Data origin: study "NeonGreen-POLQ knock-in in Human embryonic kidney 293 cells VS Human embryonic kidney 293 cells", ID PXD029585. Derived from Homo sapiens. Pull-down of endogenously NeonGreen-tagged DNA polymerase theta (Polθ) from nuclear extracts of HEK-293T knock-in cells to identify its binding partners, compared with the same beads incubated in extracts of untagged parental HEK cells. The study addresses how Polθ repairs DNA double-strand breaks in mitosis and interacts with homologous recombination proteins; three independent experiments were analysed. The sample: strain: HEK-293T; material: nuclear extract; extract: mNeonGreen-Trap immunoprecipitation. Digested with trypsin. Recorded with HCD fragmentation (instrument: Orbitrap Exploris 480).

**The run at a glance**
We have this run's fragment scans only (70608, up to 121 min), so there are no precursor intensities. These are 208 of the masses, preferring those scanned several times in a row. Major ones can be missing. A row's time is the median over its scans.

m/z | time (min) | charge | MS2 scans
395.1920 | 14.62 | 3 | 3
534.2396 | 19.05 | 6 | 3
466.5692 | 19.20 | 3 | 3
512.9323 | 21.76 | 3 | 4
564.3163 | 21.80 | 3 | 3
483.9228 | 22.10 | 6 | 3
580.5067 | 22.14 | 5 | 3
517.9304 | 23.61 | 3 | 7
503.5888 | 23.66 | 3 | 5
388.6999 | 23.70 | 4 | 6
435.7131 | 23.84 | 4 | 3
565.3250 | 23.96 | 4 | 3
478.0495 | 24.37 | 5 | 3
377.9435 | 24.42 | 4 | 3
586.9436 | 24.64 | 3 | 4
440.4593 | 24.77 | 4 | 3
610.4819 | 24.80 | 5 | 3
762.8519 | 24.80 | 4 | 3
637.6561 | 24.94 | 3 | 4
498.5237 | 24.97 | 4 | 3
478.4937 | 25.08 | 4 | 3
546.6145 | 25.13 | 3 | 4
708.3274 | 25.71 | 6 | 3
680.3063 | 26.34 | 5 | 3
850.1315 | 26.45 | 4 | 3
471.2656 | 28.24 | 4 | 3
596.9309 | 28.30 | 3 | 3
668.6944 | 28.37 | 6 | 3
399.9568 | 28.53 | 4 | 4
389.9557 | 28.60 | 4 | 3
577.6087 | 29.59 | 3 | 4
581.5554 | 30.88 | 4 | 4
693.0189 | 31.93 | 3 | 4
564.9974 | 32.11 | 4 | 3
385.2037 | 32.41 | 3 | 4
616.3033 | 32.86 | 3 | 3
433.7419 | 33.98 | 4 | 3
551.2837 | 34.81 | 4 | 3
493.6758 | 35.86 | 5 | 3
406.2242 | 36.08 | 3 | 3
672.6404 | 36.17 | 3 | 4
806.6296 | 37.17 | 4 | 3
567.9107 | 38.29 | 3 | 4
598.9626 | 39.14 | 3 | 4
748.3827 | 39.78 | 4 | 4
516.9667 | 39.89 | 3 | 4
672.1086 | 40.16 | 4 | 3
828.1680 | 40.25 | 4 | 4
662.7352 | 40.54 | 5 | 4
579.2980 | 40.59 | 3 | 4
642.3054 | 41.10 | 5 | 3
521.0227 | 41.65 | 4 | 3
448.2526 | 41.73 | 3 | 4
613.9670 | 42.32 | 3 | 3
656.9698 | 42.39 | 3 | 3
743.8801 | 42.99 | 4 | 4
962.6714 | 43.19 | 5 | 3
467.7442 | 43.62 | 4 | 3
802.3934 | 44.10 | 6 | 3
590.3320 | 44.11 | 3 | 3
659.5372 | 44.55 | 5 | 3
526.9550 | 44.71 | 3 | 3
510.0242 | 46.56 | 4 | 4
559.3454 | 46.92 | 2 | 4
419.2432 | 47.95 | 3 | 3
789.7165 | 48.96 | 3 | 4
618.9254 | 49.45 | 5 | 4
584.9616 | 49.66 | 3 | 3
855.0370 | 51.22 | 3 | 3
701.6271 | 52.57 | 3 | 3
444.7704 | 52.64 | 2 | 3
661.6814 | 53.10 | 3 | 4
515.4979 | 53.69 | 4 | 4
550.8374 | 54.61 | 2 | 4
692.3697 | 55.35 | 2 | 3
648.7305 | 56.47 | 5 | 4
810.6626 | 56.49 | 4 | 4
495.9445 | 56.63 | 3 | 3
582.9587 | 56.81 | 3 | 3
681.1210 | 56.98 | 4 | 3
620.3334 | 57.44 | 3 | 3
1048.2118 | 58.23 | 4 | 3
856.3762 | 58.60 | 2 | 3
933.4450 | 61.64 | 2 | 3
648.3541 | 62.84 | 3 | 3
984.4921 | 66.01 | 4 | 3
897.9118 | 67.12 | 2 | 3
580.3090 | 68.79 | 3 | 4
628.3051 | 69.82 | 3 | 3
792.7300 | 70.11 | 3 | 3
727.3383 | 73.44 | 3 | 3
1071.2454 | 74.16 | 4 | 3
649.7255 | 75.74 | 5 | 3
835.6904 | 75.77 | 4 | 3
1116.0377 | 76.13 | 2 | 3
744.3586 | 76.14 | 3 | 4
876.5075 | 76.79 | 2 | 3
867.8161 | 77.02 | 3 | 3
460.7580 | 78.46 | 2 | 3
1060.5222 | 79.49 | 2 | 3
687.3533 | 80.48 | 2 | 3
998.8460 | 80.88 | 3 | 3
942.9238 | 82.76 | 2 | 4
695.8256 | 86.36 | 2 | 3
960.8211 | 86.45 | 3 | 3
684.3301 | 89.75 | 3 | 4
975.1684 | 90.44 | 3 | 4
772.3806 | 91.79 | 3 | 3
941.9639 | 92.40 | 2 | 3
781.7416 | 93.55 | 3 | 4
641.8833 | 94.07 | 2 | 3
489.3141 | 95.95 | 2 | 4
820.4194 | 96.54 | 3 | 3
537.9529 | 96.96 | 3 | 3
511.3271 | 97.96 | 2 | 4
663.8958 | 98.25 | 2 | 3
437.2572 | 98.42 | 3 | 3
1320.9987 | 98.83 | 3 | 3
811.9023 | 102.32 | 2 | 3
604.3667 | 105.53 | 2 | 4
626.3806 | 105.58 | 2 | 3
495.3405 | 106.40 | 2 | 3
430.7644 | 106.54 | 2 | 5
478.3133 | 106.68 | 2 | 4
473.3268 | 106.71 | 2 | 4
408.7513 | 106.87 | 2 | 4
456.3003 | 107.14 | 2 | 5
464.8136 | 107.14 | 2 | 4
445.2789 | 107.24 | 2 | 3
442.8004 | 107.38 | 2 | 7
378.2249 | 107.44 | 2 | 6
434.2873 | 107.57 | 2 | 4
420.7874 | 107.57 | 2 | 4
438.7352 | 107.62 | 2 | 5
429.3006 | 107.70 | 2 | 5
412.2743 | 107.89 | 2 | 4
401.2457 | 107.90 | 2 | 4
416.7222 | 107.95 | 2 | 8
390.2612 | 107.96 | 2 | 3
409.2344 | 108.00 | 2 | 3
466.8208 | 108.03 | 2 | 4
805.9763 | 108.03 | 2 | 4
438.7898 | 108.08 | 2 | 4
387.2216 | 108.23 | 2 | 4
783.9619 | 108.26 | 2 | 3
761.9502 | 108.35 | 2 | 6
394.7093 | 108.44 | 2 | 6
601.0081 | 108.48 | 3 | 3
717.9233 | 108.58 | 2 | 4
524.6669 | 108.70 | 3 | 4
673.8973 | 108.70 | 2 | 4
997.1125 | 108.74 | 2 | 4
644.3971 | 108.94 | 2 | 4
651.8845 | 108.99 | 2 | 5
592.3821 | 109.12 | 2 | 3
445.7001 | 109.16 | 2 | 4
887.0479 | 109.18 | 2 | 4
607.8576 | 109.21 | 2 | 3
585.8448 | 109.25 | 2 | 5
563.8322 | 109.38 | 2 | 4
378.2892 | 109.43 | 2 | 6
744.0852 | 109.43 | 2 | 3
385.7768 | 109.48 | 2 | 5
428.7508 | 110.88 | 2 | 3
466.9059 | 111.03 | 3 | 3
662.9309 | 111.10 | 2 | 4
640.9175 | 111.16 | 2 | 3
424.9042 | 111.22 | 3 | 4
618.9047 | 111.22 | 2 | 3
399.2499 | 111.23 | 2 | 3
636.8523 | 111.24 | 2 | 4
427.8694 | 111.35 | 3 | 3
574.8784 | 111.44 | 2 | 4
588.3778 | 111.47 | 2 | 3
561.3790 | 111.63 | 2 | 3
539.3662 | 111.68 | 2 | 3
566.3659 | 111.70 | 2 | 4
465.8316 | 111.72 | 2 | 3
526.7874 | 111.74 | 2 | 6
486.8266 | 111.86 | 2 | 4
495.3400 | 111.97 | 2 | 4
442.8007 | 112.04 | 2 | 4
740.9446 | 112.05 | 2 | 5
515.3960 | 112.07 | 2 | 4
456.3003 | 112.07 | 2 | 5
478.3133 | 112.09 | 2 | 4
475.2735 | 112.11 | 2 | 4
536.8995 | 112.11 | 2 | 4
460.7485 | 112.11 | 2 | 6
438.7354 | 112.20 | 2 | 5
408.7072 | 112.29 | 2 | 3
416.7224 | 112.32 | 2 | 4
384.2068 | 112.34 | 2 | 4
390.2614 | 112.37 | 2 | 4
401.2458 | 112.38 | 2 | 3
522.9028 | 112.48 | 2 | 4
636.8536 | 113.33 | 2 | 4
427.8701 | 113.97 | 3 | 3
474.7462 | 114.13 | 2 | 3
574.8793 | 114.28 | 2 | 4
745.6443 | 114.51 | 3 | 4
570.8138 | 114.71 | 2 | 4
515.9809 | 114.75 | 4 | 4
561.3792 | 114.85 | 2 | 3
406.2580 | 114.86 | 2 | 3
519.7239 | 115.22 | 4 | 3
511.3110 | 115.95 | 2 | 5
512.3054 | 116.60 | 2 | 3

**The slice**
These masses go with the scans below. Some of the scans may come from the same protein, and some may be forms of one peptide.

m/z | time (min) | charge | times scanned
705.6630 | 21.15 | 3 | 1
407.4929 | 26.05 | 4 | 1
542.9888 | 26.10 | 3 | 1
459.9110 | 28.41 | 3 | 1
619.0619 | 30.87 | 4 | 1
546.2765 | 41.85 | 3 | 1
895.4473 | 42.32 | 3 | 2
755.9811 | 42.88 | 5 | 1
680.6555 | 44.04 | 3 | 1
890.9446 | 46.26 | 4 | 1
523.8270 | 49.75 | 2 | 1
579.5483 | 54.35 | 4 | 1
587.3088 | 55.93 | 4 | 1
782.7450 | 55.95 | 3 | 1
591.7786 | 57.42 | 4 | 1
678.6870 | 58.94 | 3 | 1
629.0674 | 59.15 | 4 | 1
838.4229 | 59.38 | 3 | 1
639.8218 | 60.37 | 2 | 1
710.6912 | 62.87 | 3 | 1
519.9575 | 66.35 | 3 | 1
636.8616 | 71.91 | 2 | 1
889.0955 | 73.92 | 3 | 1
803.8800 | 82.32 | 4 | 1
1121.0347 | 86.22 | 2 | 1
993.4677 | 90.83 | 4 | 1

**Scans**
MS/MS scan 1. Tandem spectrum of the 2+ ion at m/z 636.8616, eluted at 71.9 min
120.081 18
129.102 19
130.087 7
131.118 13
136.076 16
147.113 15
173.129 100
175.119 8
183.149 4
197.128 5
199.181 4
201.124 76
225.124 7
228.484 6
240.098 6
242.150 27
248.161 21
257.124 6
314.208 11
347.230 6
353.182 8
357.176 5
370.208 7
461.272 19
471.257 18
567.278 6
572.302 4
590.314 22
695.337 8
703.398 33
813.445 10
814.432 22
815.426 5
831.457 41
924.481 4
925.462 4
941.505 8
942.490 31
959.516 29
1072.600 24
Assigned peaks:
m/z 147.113: y1
m/z 248.161: y2
m/z 347.230: y3
m/z 461.272: y4
m/z 590.314: y5
m/z 703.398: y6
m/z 831.457: y7
m/z 959.516: y8
m/z 1072.600: y9
m/z 201.124: b2
m/z 314.208: b3
m/z 129.102: y1-H2O
m/z 130.087: y1-NH3
m/z 572.302: y5-H2O
m/z 813.445: y7-H2O
m/z 814.432: y7-NH3
m/z 941.505: y8-H2O
m/z 942.490: y8-NH3
m/z 471.257: y8-H2O++
m/z 173.129: a2
m/z 242.150: internal-LQ
m/z 257.124: internal-QQ
m/z 357.176: internal-LEN
m/z 370.208: internal-LQQ
Matches:
1) SLLQQLENVTK [confident, 99%]
Protein: E3 ubiquitin-protein ligase TRIM33 (TRIM33, Q9UPN9)

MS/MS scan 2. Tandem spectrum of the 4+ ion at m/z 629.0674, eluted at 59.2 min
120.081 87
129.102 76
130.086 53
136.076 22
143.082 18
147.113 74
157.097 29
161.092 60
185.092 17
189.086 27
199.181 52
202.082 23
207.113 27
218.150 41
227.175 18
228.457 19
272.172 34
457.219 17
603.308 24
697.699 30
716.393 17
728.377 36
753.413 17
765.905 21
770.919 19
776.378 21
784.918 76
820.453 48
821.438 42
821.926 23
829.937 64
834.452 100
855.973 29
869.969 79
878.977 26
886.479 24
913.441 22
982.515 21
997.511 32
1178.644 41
Assigned peaks:
m/z 147.113: y1
m/z 753.413: y7
m/z 982.515: y9
m/z 1178.644: y11
m/z 997.511: y18++
m/z 697.699: y19+++
m/z 189.086: b2
m/z 129.102: y1-H2O
m/z 130.086: y1-NH3
m/z 161.092: a2
m/z 120.081: F immonium
Matches:
1) TSFSPPALEMHHPVTQSTFLGTK [probable, 90%]
Protein: N-acetyltransferase ESCO1 (ESCO1, Q5FWF5)

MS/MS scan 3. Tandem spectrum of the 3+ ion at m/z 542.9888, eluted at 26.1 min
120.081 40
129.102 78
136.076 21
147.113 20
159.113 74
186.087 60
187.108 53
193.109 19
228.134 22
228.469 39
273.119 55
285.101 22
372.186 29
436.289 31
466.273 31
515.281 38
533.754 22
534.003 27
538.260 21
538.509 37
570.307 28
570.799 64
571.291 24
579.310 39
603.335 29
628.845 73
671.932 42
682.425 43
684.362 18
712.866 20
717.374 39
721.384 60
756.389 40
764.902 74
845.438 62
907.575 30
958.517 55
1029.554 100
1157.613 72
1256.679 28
Assigned peaks:
m/z 682.425: y6
m/z 907.575: y8
m/z 671.932: y12++
m/z 285.101: b2
m/z 228.134: y4-NH3++
Matches:
1) HM(ox)PPLKPKPLVTPR [possible, 60%]
Protein: Ras-responsive element-binding protein 1 (RREB1, Q92766), if the peptide is right
Looks chimeric with: VSGQVQALQNHYRK [z=3] - y1 147.113, b2 187.108, b4 372.186, y3 466.273, y4 603.335, y5 717.374, y6 845.438, y7 958.517, y8 1029.554, y9 1157.613, y10 1256.679

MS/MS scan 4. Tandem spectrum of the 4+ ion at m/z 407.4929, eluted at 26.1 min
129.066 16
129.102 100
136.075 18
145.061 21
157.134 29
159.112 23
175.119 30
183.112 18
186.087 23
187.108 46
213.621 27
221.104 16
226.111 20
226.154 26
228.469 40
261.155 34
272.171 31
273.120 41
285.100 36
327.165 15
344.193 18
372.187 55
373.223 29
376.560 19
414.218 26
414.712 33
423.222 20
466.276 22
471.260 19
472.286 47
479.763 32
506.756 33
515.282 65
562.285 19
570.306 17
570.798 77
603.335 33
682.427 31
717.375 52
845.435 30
Assigned peaks:
m/z 175.119: y1
m/z 272.171: y2
m/z 373.223: y3
m/z 472.286: y4
m/z 682.427: y6
m/z 285.100: b2
m/z 221.104: b2-CH4SO
Matches:
1) HM(ox)PPLKPKPLVTPR [probable, 90%]
Protein: Ras-responsive element-binding protein 1 (RREB1, Q92766)
Looks chimeric with: VSGQVQALQNHYRK [z=4] - b2 187.108, b4 372.187, y3 466.276, y4 603.335, y5 717.375, y6 845.435

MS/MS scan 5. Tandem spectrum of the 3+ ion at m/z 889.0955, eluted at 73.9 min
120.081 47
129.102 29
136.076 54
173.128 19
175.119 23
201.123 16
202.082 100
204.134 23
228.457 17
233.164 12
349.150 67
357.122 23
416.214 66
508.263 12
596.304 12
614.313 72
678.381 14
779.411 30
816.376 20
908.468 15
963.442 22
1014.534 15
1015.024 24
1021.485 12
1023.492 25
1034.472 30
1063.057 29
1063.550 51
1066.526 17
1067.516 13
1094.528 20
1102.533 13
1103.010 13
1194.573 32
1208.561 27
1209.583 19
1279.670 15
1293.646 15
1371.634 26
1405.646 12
Assigned peaks:
m/z 204.134: y2
m/z 416.214: y4
m/z 614.313: y6
m/z 816.376: y8
m/z 963.442: y9
m/z 1034.472: y10
m/z 1405.646: y13
m/z 1102.533: y20++
m/z 202.082: b2
m/z 349.150: b3
m/z 129.102: y1-H2O
m/z 596.304: y6-H2O
m/z 173.128: internal-LS-CO
m/z 201.123: internal-LS
m/z 120.081: F immonium
m/z 136.076: Y immonium
Matches:
1) SNFIYGSYLSKEEIAFSDPTPDGK [probable, 90%]
Protein: N-acetyltransferase ESCO1 (ESCO1, Q5FWF5)

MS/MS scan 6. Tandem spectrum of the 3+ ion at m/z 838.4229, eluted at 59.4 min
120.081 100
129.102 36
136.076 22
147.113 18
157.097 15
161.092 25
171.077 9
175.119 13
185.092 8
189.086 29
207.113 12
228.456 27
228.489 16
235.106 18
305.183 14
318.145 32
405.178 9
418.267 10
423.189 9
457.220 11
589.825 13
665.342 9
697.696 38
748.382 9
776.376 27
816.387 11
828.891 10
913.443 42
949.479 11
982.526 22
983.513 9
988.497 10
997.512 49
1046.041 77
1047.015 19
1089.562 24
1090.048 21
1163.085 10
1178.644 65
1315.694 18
Same neutral mass as scan 2, in a different charge state and at about the same time. Recurring here: scan 2's b2, y1, y9, y11 and y18++.
Assigned peaks:
m/z 147.113: y1
m/z 305.183: y3
m/z 418.267: y4
m/z 982.526: y9
m/z 1178.644: y11
m/z 589.825: y11++
m/z 1315.694: y12
m/z 997.512: y18++
m/z 1046.041: y19++
m/z 1089.562: y20++
m/z 1163.085: y21++
m/z 189.086: b2
m/z 423.189: b4
m/z 129.102: y1-H2O
m/z 988.497: y18-H2O++
m/z 171.077: b2-H2O
m/z 318.145: b3-H2O
m/z 405.178: b4-H2O
m/z 161.092: a2
m/z 157.097: internal-SP-CO
m/z 185.092: internal-SP
m/z 207.113: internal-SF-CO
m/z 235.106: internal-SF
m/z 120.081: F immonium
Matches:
1) TSFSPPALEMHHPVTQSTFLGTK [probable, 90%]
Protein: N-acetyltransferase ESCO1 (ESCO1, Q5FWF5)

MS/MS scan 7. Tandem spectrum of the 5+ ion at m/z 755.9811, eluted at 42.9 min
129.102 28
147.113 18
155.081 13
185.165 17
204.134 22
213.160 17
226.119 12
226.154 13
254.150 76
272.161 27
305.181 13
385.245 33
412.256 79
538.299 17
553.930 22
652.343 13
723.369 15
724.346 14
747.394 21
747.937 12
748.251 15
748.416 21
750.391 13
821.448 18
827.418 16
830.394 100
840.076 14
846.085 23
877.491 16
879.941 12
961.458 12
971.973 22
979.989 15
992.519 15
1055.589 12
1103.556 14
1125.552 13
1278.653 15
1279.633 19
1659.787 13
Assigned peaks:
m/z 147.113: y1
m/z 747.394: y7
m/z 1103.556: y10
m/z 1659.787: y15
m/z 830.394: y15++
m/z 553.930: y15+++
m/z 879.941: y16++
m/z 971.973: y18++
m/z 827.418: y23+++
m/z 652.343: b6
m/z 1279.633: b24++
m/z 129.102: y1-H2O
m/z 1278.653: b12-H2O
m/z 538.299: internal-PKSPQ
Matches:
1) SVHTQVNTNTTLPKSPQPSVPEQSDNELEQAGKSK [probable, 90%]
Protein: N-acetyltransferase ESCO1 (ESCO1, Q5FWF5)

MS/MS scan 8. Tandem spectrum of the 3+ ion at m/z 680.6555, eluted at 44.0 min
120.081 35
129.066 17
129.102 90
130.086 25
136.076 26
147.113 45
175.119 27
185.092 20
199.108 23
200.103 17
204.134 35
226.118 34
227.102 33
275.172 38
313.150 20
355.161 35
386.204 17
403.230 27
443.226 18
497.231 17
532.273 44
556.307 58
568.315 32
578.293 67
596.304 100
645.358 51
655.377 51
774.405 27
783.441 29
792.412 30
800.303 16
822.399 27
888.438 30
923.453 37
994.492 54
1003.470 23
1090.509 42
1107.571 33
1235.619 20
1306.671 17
Assigned peaks:
m/z 147.113: y1
m/z 204.134: y2
m/z 275.172: y3
m/z 403.230: y4
m/z 532.273: y5
m/z 645.358: y6
m/z 774.405: y7
m/z 888.438: y8
m/z 1003.470: y9
m/z 1090.509: y10
m/z 185.092: b2
m/z 313.150: b3
m/z 497.231: b5
m/z 596.304: b6
m/z 822.399: b8
m/z 129.102: y1-H2O
m/z 130.086: y1-NH3
m/z 386.204: y4-NH3
m/z 578.293: b6-H2O
m/z 129.066: internal-AG
m/z 199.108: internal-PE-CO
m/z 200.103: internal-QA
m/z 226.118: internal-PQ
m/z 227.102: internal-PE
m/z 355.161: internal-PEQ
Matches:
1) SPQPSVPEQSDNELEQAGK [confident, 99%]
Protein: N-acetyltransferase ESCO1 (ESCO1, Q5FWF5)
Looks chimeric with: KENALVQM(ox)ADGNQAQLAMSHLNGHK [z=4] - b4 443.226, b5 556.307, b6 655.377, b7 783.441, y7 792.412, y8 923.453, y9 994.492, y10 1107.571, y12 1306.671

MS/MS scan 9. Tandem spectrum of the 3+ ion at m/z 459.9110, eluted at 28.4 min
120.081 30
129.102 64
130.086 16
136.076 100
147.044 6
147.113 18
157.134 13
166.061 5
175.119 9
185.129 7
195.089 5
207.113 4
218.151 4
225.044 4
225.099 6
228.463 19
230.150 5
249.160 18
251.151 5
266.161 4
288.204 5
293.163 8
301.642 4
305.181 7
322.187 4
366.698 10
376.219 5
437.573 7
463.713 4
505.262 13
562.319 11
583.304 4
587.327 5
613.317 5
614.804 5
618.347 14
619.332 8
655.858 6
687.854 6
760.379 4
Assigned peaks:
m/z 147.113: y1
m/z 218.151: y2
m/z 305.181: y3
m/z 376.219: y4
m/z 505.262: y5
m/z 618.347: y6
m/z 266.161: b2
m/z 613.317: b5
m/z 760.379: b6
m/z 129.102: y1-H2O
m/z 130.086: y1-NH3
m/z 120.081: F immonium
Matches:
1) KHSM(ox)LFIEASAK [confident, 99%]
Protein: Ras-related protein Rab-18 (RAB18, Q9NP72)

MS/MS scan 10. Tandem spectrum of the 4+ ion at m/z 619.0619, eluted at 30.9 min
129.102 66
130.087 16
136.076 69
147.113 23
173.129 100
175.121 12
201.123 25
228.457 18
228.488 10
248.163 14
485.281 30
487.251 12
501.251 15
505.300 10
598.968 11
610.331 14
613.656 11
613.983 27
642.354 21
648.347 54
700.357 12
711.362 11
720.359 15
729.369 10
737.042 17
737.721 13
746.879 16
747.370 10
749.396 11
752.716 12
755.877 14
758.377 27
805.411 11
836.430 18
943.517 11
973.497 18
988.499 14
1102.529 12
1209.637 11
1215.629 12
Assigned peaks:
m/z 147.113: y1
m/z 749.396: y6
m/z 836.430: y7
m/z 973.497: y8
m/z 487.251: y8++
m/z 700.357: y18+++
m/z 729.369: y19+++
m/z 758.377: y20+++
m/z 201.123: b2
m/z 129.102: y1-H2O
m/z 130.087: y1-NH3
m/z 173.129: a2
m/z 136.076: Y immonium
Matches:
1) SLSSASSLDRHM(ox)LVHSGERPYK [probable, 90%]
Protein: Ras-responsive element-binding protein 1 (RREB1, Q92766)

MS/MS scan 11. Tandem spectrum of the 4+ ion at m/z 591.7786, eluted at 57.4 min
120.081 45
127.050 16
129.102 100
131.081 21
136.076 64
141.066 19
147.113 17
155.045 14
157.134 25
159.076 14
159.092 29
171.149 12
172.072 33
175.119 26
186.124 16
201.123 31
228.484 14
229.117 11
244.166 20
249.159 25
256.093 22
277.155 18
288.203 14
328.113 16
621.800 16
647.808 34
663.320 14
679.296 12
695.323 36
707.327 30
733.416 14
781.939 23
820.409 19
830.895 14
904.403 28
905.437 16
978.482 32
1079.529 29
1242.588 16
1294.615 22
Assigned peaks:
m/z 175.119: y1
m/z 1294.615: y10
m/z 647.808: y10++
m/z 904.403: y14++
m/z 172.072: b2
m/z 155.045: b2-NH3
m/z 328.113: internal-PDD
m/z 136.076: Y immonium
m/z 159.092: W immonium
Matches:
1) GNLSGKPDDWPQDMKEYVER [probable, 90%]
Protein: Leukocyte receptor cluster member 8 (LENG8, Q96PV6)
Looks chimeric with: GTDIM(ox)YTGTLDCWRK [z=3] - y1 147.113, b2 159.076, y5 707.327, y6 820.409, y8 978.482, y9 1079.529, y10 1242.588

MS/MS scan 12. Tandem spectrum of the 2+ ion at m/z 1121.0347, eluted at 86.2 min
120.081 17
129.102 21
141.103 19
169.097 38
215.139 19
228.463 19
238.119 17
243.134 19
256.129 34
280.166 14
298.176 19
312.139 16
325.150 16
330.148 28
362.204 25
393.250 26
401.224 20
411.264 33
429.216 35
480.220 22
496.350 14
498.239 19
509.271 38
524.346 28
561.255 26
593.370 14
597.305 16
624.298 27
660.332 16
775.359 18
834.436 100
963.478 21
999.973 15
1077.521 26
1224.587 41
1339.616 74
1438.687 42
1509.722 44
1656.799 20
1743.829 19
Assigned peaks:
m/z 362.204: y3
m/z 509.271: y4
m/z 624.298: y5
m/z 834.436: y7
m/z 963.478: y8
m/z 1077.521: y9
m/z 1224.587: y10
m/z 1339.616: y11
m/z 1438.687: y12
m/z 1509.722: y13
m/z 1656.799: y14
m/z 1743.829: y15
m/z 999.973: y18++
m/z 243.134: b2
m/z 129.102: y1-H2O
m/z 215.139: a2
m/z 141.103: internal-PA-CO
m/z 169.097: internal-PA
m/z 238.119: internal-PAS-H2O
m/z 256.129: internal-PAS
m/z 120.081: F immonium
Matches:
1) LEPASSFAVDFNEPLDFSQK [confident, 99%]
Protein: Ras-responsive element-binding protein 1 (RREB1, Q92766)

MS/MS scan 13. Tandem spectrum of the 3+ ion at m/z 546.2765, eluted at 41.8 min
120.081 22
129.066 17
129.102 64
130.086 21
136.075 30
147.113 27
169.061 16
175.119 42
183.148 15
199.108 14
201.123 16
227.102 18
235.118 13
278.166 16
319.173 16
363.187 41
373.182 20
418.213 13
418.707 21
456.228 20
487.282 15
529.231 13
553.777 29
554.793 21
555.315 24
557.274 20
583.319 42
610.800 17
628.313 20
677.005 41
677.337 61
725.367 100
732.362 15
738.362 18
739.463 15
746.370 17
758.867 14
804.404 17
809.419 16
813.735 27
Assigned peaks:
m/z 175.119: y1
m/z 554.793: y8++
m/z 129.066: b2
m/z 529.231: b5
m/z 746.370: y11-NH3++
m/z 136.075: Y immonium
Matches:
1) GAERDLYRDTWVR [probable, 90%]
Protein: Mitochondrial fission process protein 1 (MTFP1, Q9UDX5)

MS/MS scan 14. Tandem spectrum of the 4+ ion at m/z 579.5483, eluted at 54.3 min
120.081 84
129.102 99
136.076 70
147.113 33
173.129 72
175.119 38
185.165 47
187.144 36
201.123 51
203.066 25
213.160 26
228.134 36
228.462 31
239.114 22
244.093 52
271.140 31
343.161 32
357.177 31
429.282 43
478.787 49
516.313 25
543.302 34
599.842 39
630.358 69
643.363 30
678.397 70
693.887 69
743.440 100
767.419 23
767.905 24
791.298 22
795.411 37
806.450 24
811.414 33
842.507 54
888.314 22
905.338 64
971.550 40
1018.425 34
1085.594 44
Assigned peaks:
m/z 147.113: y1
m/z 429.282: y4
m/z 516.313: y5
m/z 630.358: y6
m/z 743.440: y7
m/z 842.507: y8
m/z 971.550: y9
m/z 1085.594: y10
m/z 543.302: y10++
m/z 599.842: y11++
m/z 203.066: b2
m/z 791.298: b7
m/z 905.338: b8
m/z 1018.425: b9
m/z 129.102: y1-H2O
m/z 888.314: b8-NH3
m/z 343.161: internal-NEV
m/z 357.177: internal-ENL
Matches:
1) SDSKEDENLVINEVINSPKGK [confident, 99%]
Protein: N-acetyltransferase ESCO1 (ESCO1, Q5FWF5)

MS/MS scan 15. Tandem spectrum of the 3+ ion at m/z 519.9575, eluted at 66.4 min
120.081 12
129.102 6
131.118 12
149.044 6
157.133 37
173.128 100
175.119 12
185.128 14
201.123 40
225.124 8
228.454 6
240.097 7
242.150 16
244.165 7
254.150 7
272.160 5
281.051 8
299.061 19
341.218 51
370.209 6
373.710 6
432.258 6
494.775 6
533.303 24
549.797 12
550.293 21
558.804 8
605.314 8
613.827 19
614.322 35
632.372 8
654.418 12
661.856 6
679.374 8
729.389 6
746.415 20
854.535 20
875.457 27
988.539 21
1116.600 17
Against scan 1, the neutral mass is about 285.14 Da heavier. Shared peaks include that scan's b2. Moved by the same mass: scan 1's y1 to 432.258 (y3 here), y2 to 533.303 (y4 here), y3 to 632.372 (y5 here), y4 to 746.415 (y6 here), y5 to 875.457 (y7 here).
Assigned peaks:
m/z 175.119: y1
m/z 432.258: y3
m/z 533.303: y4
m/z 632.372: y5
m/z 746.415: y6
m/z 373.710: y6++
m/z 875.457: y7
m/z 988.539: y8
m/z 494.775: y8++
m/z 1116.600: y9
m/z 558.804: y9++
m/z 679.374: y11++
m/z 201.123: b2
m/z 729.389: y6-NH3
m/z 549.797: y9-H2O++
m/z 550.293: y9-NH3++
m/z 613.827: y10-H2O++
m/z 614.322: y10-NH3++
m/z 173.128: a2
m/z 242.150: internal-LQ
m/z 370.209: internal-LQQ
Matches:
1) SLLQQLENVTKER [confident, 99%]
Protein: E3 ubiquitin-protein ligase TRIM33 (TRIM33, Q9UPN9)
Looks chimeric with: ALSLLSLPPK [z=2] - b2 185.128, y2 244.165, b3 272.160, y3 341.218, y6 654.418, y8 854.535

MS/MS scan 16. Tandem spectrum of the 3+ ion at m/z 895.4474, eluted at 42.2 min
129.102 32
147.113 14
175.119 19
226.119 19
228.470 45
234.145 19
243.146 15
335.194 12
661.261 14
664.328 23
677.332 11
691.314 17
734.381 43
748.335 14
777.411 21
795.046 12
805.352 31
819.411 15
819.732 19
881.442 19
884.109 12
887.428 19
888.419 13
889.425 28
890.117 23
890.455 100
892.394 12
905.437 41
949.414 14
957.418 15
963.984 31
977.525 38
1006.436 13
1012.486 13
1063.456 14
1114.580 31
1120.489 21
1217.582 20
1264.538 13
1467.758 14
Assigned peaks:
m/z 147.113: y1
m/z 234.145: y2
m/z 335.194: y3
m/z 664.328: y6
m/z 777.411: y7
m/z 977.525: y9
m/z 1114.580: y10
m/z 1467.758: y13
m/z 734.381: y13++
m/z 890.455: y17++
m/z 963.984: y18++
m/z 819.411: y23+++
m/z 905.437: b8
m/z 1217.582: b12
m/z 129.102: y1-H2O
m/z 881.442: y17-H2O++
m/z 887.428: b8-H2O
m/z 888.419: b8-NH3
m/z 226.119: internal-PQ
m/z 243.146: internal-NK
Matches:
1) IDTGENKFPGSAPQQHSILSNQTSK [probable, 90%]
Protein: N-acetyltransferase ESCO1 (ESCO1, Q5FWF5)

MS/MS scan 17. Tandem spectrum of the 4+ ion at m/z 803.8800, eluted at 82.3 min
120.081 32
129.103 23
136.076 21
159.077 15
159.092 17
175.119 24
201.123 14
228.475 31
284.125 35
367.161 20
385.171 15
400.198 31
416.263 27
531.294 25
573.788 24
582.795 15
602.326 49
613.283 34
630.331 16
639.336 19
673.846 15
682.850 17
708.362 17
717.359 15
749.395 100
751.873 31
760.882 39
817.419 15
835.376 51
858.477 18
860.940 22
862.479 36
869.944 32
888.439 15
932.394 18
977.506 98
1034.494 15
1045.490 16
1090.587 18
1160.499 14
Assigned peaks:
m/z 175.119: y1
m/z 932.394: y8
m/z 1160.499: y10
m/z 835.376: y15++
m/z 888.439: b8
m/z 159.077: a2
m/z 120.081: F immonium
Matches:
1) DAMGRPFIQNNPSIPAGFHDLGFTDFSCR with an M+2 precursor [possible, 60%]
Protein: Ras-responsive element-binding protein 1 (RREB1, Q92766), if the peptide is right

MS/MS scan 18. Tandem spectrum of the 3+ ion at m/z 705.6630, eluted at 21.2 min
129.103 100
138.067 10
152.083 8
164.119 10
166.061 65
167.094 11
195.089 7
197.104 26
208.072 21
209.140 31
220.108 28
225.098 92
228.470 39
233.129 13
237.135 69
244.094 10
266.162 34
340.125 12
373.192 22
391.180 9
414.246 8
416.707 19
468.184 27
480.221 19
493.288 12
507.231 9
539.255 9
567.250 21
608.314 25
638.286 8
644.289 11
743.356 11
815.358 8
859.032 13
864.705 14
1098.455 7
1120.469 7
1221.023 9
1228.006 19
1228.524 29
Assigned peaks: -
Matches: unidentified

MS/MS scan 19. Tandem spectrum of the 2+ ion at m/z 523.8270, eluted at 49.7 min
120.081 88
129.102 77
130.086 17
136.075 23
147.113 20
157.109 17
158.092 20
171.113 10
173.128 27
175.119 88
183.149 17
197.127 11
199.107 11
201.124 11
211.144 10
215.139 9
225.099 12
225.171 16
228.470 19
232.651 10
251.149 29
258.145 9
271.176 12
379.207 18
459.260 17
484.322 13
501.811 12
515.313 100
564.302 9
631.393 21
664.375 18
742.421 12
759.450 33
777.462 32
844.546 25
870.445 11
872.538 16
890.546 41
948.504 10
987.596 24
Assigned peaks:
m/z 175.119: y1
m/z 664.375: y5
m/z 777.462: y6
m/z 890.546: y7
m/z 484.322: b4
m/z 631.393: b5
m/z 759.450: b6
m/z 872.538: b7
m/z 157.109: y1-H2O
m/z 158.092: y1-NH3
m/z 271.176: y2-NH3
m/z 742.421: b6-NH3
m/z 844.546: a7
m/z 515.313: p-NH3++
m/z 197.127: internal-IT-H2O
m/z 215.139: internal-IT
m/z 120.081: F immonium
Matches:
1) RLITFQLR [confident, 99%]
Protein: E3 ubiquitin-protein ligase TRIM33 (TRIM33, Q9UPN9)

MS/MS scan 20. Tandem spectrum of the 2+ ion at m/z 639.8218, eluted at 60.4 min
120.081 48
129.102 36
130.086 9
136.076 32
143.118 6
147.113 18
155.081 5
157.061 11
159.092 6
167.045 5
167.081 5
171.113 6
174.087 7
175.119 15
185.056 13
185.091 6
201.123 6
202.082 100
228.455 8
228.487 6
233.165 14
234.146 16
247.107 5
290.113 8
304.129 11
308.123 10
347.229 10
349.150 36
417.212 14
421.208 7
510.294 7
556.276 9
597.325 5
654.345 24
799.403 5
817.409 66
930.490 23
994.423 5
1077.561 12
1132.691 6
Assigned peaks:
m/z 147.113: y1
m/z 234.146: y2
m/z 347.229: y3
m/z 510.294: y4
m/z 597.325: y5
m/z 654.345: y6
m/z 817.409: y7
m/z 930.490: y8
m/z 1077.561: y9
m/z 202.082: b2
m/z 349.150: b3
m/z 129.102: y1-H2O
m/z 130.086: y1-NH3
m/z 799.403: y7-H2O
m/z 185.056: b2-NH3
m/z 174.087: a2
m/z 201.123: internal-LS
m/z 290.113: internal-YGS-H2O
m/z 308.123: internal-YGS
m/z 421.208: internal-IYGS
m/z 120.081: F immonium
m/z 136.076: Y immonium
Matches:
1) SNFIYGSYLSK [confident, 99%]
Protein: N-acetyltransferase ESCO1 (ESCO1, Q5FWF5)

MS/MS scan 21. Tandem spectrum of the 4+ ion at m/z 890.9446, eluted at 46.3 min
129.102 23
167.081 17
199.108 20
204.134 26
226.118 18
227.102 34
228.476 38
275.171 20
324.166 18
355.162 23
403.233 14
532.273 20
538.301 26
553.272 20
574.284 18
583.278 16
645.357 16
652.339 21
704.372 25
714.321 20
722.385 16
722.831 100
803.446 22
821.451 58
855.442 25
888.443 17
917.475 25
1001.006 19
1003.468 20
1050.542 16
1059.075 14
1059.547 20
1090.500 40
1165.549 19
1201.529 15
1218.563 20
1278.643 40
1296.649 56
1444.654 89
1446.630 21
Against scan 7, the neutral mass is about 215.12 Da lighter. The peaks in common include scan 7's b6. Shifted by that mass, divided by the ion's charge: that scan's y7 to 532.273 (y5 here), y10 to 888.443 (y8 here), y15 to 1444.654 (y13 here), y15++ to 722.831 (y13++ here).
Assigned peaks:
m/z 204.134: y2
m/z 275.171: y3
m/z 403.233: y4
m/z 532.273: y5
m/z 645.357: y6
m/z 888.443: y8
m/z 1003.468: y9
m/z 1090.500: y10
m/z 1218.563: y11
m/z 1444.654: y13
m/z 722.831: y13++
m/z 324.166: b3
m/z 553.272: b5
m/z 652.339: b6
m/z 1296.649: b12
m/z 917.475: b17++
m/z 129.102: y1-H2O
m/z 1201.529: y11-NH3
m/z 714.321: y13-NH3++
m/z 1165.549: b11-H2O
m/z 583.278: b11-H2O++
m/z 1278.643: b12-H2O
m/z 1001.006: b19-NH3++
m/z 1050.542: b20-NH3++
m/z 199.108: internal-PE-CO
m/z 226.118: internal-PQ
m/z 227.102: internal-PE
m/z 355.162: internal-PEQ
m/z 538.301: internal-PKSPQ
Matches:
1) SVHTQVNTNTTLPKSPQPSVPEQSDNELEQAGK [probable, 90%]
Protein: N-acetyltransferase ESCO1 (ESCO1, Q5FWF5)

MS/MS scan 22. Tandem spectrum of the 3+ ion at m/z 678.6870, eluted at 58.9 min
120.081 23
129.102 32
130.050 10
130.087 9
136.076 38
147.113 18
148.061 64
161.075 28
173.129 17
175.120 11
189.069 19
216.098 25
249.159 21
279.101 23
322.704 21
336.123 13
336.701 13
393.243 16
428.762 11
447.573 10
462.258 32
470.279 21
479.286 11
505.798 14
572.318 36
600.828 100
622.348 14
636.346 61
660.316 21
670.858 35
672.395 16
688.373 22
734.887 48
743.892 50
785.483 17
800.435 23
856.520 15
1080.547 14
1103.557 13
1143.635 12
Assigned peaks:
m/z 148.061: y1
m/z 279.101: y2
m/z 336.123: y3
m/z 462.258: b4
m/z 672.395: b6
m/z 336.701: b6++
m/z 785.483: b7
m/z 393.243: b7++
m/z 856.520: b8
m/z 428.762: b8++
m/z 479.286: b9++
m/z 1143.635: b11
m/z 572.318: b11++
m/z 600.828: b12++
m/z 636.346: b13++
m/z 743.892: b15++
m/z 800.435: b16++
m/z 130.050: y1-H2O
m/z 470.279: b9-H2O++
m/z 505.798: b10-H2O++
m/z 670.858: b14-H2O++
m/z 734.887: b15-H2O++
m/z 161.075: internal-GM-CO
m/z 189.069: internal-GM
m/z 216.098: internal-SQ
Matches:
1) RPAHPILATADGASQLVGME [confident, 99%]
Protein: Ras-responsive element-binding protein 1 (RREB1, Q92766)

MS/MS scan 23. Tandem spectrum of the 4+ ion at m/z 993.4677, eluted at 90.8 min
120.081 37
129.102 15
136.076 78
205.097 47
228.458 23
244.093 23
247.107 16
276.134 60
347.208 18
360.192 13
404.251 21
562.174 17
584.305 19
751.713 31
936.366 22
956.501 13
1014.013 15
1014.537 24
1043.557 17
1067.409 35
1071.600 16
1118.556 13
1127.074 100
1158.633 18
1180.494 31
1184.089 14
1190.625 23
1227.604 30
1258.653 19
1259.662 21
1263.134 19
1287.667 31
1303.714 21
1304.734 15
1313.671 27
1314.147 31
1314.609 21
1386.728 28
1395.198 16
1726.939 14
Assigned peaks:
m/z 404.251: y4
m/z 1043.557: y9
m/z 1190.625: y10
m/z 1303.714: y11
m/z 956.501: y16++
m/z 1014.013: y17++
m/z 1127.074: y19++
m/z 751.713: y19+++
m/z 1184.089: y20++
m/z 1227.604: y21++
m/z 1263.134: y22++
m/z 1313.671: y23++
m/z 1395.198: y24++
m/z 205.097: b2
m/z 276.134: b3
m/z 129.102: y1-H2O
m/z 1118.556: y19-NH3++
m/z 120.081: F immonium
m/z 136.076: Y immonium
Matches:
1) FGAVSCNVCGMLYTASNPEDETQHLLFHNQFISAVK [probable, 90%]
Protein: N-acetyltransferase ESCO1 (ESCO1, Q5FWF5)

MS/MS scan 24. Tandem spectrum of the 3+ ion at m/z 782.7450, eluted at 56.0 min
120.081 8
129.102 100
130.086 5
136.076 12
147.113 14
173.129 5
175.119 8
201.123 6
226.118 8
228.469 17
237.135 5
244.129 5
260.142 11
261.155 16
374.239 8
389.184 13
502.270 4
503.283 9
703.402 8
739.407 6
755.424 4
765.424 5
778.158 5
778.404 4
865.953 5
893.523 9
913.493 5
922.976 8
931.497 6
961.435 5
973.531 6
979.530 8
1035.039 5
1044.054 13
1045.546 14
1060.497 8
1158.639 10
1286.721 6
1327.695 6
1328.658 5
Assigned peaks:
m/z 147.113: y1
m/z 261.155: y2
m/z 374.239: y3
m/z 503.283: y4
m/z 703.402: y6
m/z 931.497: y8
m/z 1045.546: y9
m/z 1158.639: y10
m/z 1286.721: y11
m/z 865.953: y15++
m/z 922.976: y16++
m/z 979.530: y17++
m/z 1044.054: y18++
m/z 260.142: b2
m/z 389.184: b3
m/z 502.270: b4
m/z 961.435: b8
m/z 1060.497: b9
m/z 129.102: y1-H2O
m/z 130.086: y1-NH3
m/z 244.129: y2-NH3
m/z 913.493: y8-H2O
m/z 1035.039: b18-NH3++
m/z 173.129: internal-TV-CO
m/z 201.123: internal-TV
Matches:
1) MKEINSEEVKINDITVEINK [confident, 99%]
Protein: N-acetyltransferase ESCO1 (ESCO1, Q5FWF5)

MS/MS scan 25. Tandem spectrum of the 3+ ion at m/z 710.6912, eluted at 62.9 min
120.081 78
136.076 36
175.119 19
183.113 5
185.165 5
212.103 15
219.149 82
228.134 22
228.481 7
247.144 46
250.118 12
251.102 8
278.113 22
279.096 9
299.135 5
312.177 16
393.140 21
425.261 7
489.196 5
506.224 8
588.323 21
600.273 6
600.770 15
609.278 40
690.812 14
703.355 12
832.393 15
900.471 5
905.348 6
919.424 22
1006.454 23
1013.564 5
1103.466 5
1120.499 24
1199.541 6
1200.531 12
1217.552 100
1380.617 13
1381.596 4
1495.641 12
Assigned peaks:
m/z 900.471: y8
m/z 1013.564: y9
m/z 905.348: b8
Matches:
1) SDSKEDENLVINEVINSPK [possible, 60%]
Protein: N-acetyltransferase ESCO1 (ESCO1, Q5FWF5), if the peptide is right

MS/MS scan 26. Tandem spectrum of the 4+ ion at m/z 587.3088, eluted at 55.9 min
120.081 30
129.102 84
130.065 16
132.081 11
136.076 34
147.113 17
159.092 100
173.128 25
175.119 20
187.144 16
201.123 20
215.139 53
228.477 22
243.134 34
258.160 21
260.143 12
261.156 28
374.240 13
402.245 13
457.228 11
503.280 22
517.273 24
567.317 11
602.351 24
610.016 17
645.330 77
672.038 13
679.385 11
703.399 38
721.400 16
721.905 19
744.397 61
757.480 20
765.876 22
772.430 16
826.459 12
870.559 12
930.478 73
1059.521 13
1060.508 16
Same neutral mass as scan 24, at another charge and at about the same time. The peaks in common include that scan's b2, b9, y1, y2, y3, y4 and y6.
Assigned peaks:
m/z 147.113: y1
m/z 261.156: y2
m/z 374.240: y3
m/z 503.280: y4
m/z 602.351: y5
m/z 703.399: y6
m/z 260.143: b2
m/z 1060.508: b9
m/z 765.876: b13++
m/z 129.102: y1-H2O
Matches:
1) MKEINSEEVKINDITVEINK [probable, 90%]
Protein: N-acetyltransferase ESCO1 (ESCO1, Q5FWF5)
Looks chimeric with: LEWVQDNIR [z=2] - y1 175.119, b2 243.134, y3 402.245, y4 517.273, y5 645.330, y6 744.397, y7 930.478, y8 1059.521

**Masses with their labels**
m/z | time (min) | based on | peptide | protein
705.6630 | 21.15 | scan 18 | unlabelled | -
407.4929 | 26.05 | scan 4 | HM(ox)PPLKPKPLVTPR | RREB1
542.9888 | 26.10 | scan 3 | HM(ox)PPLKPKPLVTPR (uncertain) | RREB1, if the peptide is right
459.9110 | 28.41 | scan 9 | KHSM(ox)LFIEASAK | RAB18
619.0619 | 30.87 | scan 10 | SLSSASSLDRHM(ox)LVHSGERPYK | RREB1
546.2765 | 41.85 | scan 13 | GAERDLYRDTWVR | MTFP1
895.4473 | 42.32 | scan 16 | IDTGENKFPGSAPQQHSILSNQTSK | ESCO1
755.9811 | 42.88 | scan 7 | SVHTQVNTNTTLPKSPQPSVPEQSDNELEQAGKSK | ESCO1
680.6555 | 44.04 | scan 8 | SPQPSVPEQSDNELEQAGK | ESCO1
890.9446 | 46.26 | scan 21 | SVHTQVNTNTTLPKSPQPSVPEQSDNELEQAGK | ESCO1
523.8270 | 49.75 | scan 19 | RLITFQLR | TRIM33
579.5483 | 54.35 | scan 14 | SDSKEDENLVINEVINSPKGK | ESCO1
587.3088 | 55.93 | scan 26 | MKEINSEEVKINDITVEINK | ESCO1
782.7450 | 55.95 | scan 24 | MKEINSEEVKINDITVEINK | ESCO1
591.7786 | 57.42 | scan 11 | GNLSGKPDDWPQDMKEYVER | LENG8
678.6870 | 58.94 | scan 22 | RPAHPILATADGASQLVGME | RREB1
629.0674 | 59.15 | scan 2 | TSFSPPALEMHHPVTQSTFLGTK | ESCO1
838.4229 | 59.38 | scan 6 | TSFSPPALEMHHPVTQSTFLGTK | ESCO1
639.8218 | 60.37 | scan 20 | SNFIYGSYLSK | ESCO1
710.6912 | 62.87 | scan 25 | SDSKEDENLVINEVINSPK (uncertain) | ESCO1, if the peptide is right
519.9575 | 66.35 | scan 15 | SLLQQLENVTKER | TRIM33
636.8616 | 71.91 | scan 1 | SLLQQLENVTK | TRIM33
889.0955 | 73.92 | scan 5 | SNFIYGSYLSKEEIAFSDPTPDGK | ESCO1
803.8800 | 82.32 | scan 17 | DAMGRPFIQNNPSIPAGFHDLGFTDFSCR with an M+2 precursor (uncertain) | RREB1, if the peptide is right
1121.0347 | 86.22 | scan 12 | LEPASSFAVDFNEPLDFSQK | RREB1
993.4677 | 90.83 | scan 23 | FGAVSCNVCGMLYTASNPEDETQHLLFHNQFISAVK | ESCO1

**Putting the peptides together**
- Scans 1, 15 and 19: 3 peptides of E3 ubiquitin-protein ligase TRIM33 (TRIM33, Q9UPN9). These scans cover residues 379-391 and 433-440 of its 1127 residues.
- Scans 2, 5, 6, 7, 8, 14, 16, 20, 21, 23, 24 and 26: 10 peptides of N-acetyltransferase ESCO1 (ESCO1, Q5FWF5). These scans cover residues 184-204, 265-299, 420-442, 455-474, 540-564, 614-649 and 793-816 of its 840 residues. Scan 25 may belong here too.
- Scans 4, 10, 12 and 22: 4 peptides of Ras-responsive element-binding protein 1 (RREB1, Q92766). These scans cover residues 105-126, 503-516, 886-905 and 1668-1687 of its 1687 residues. Scans 3 and 17 may belong here too.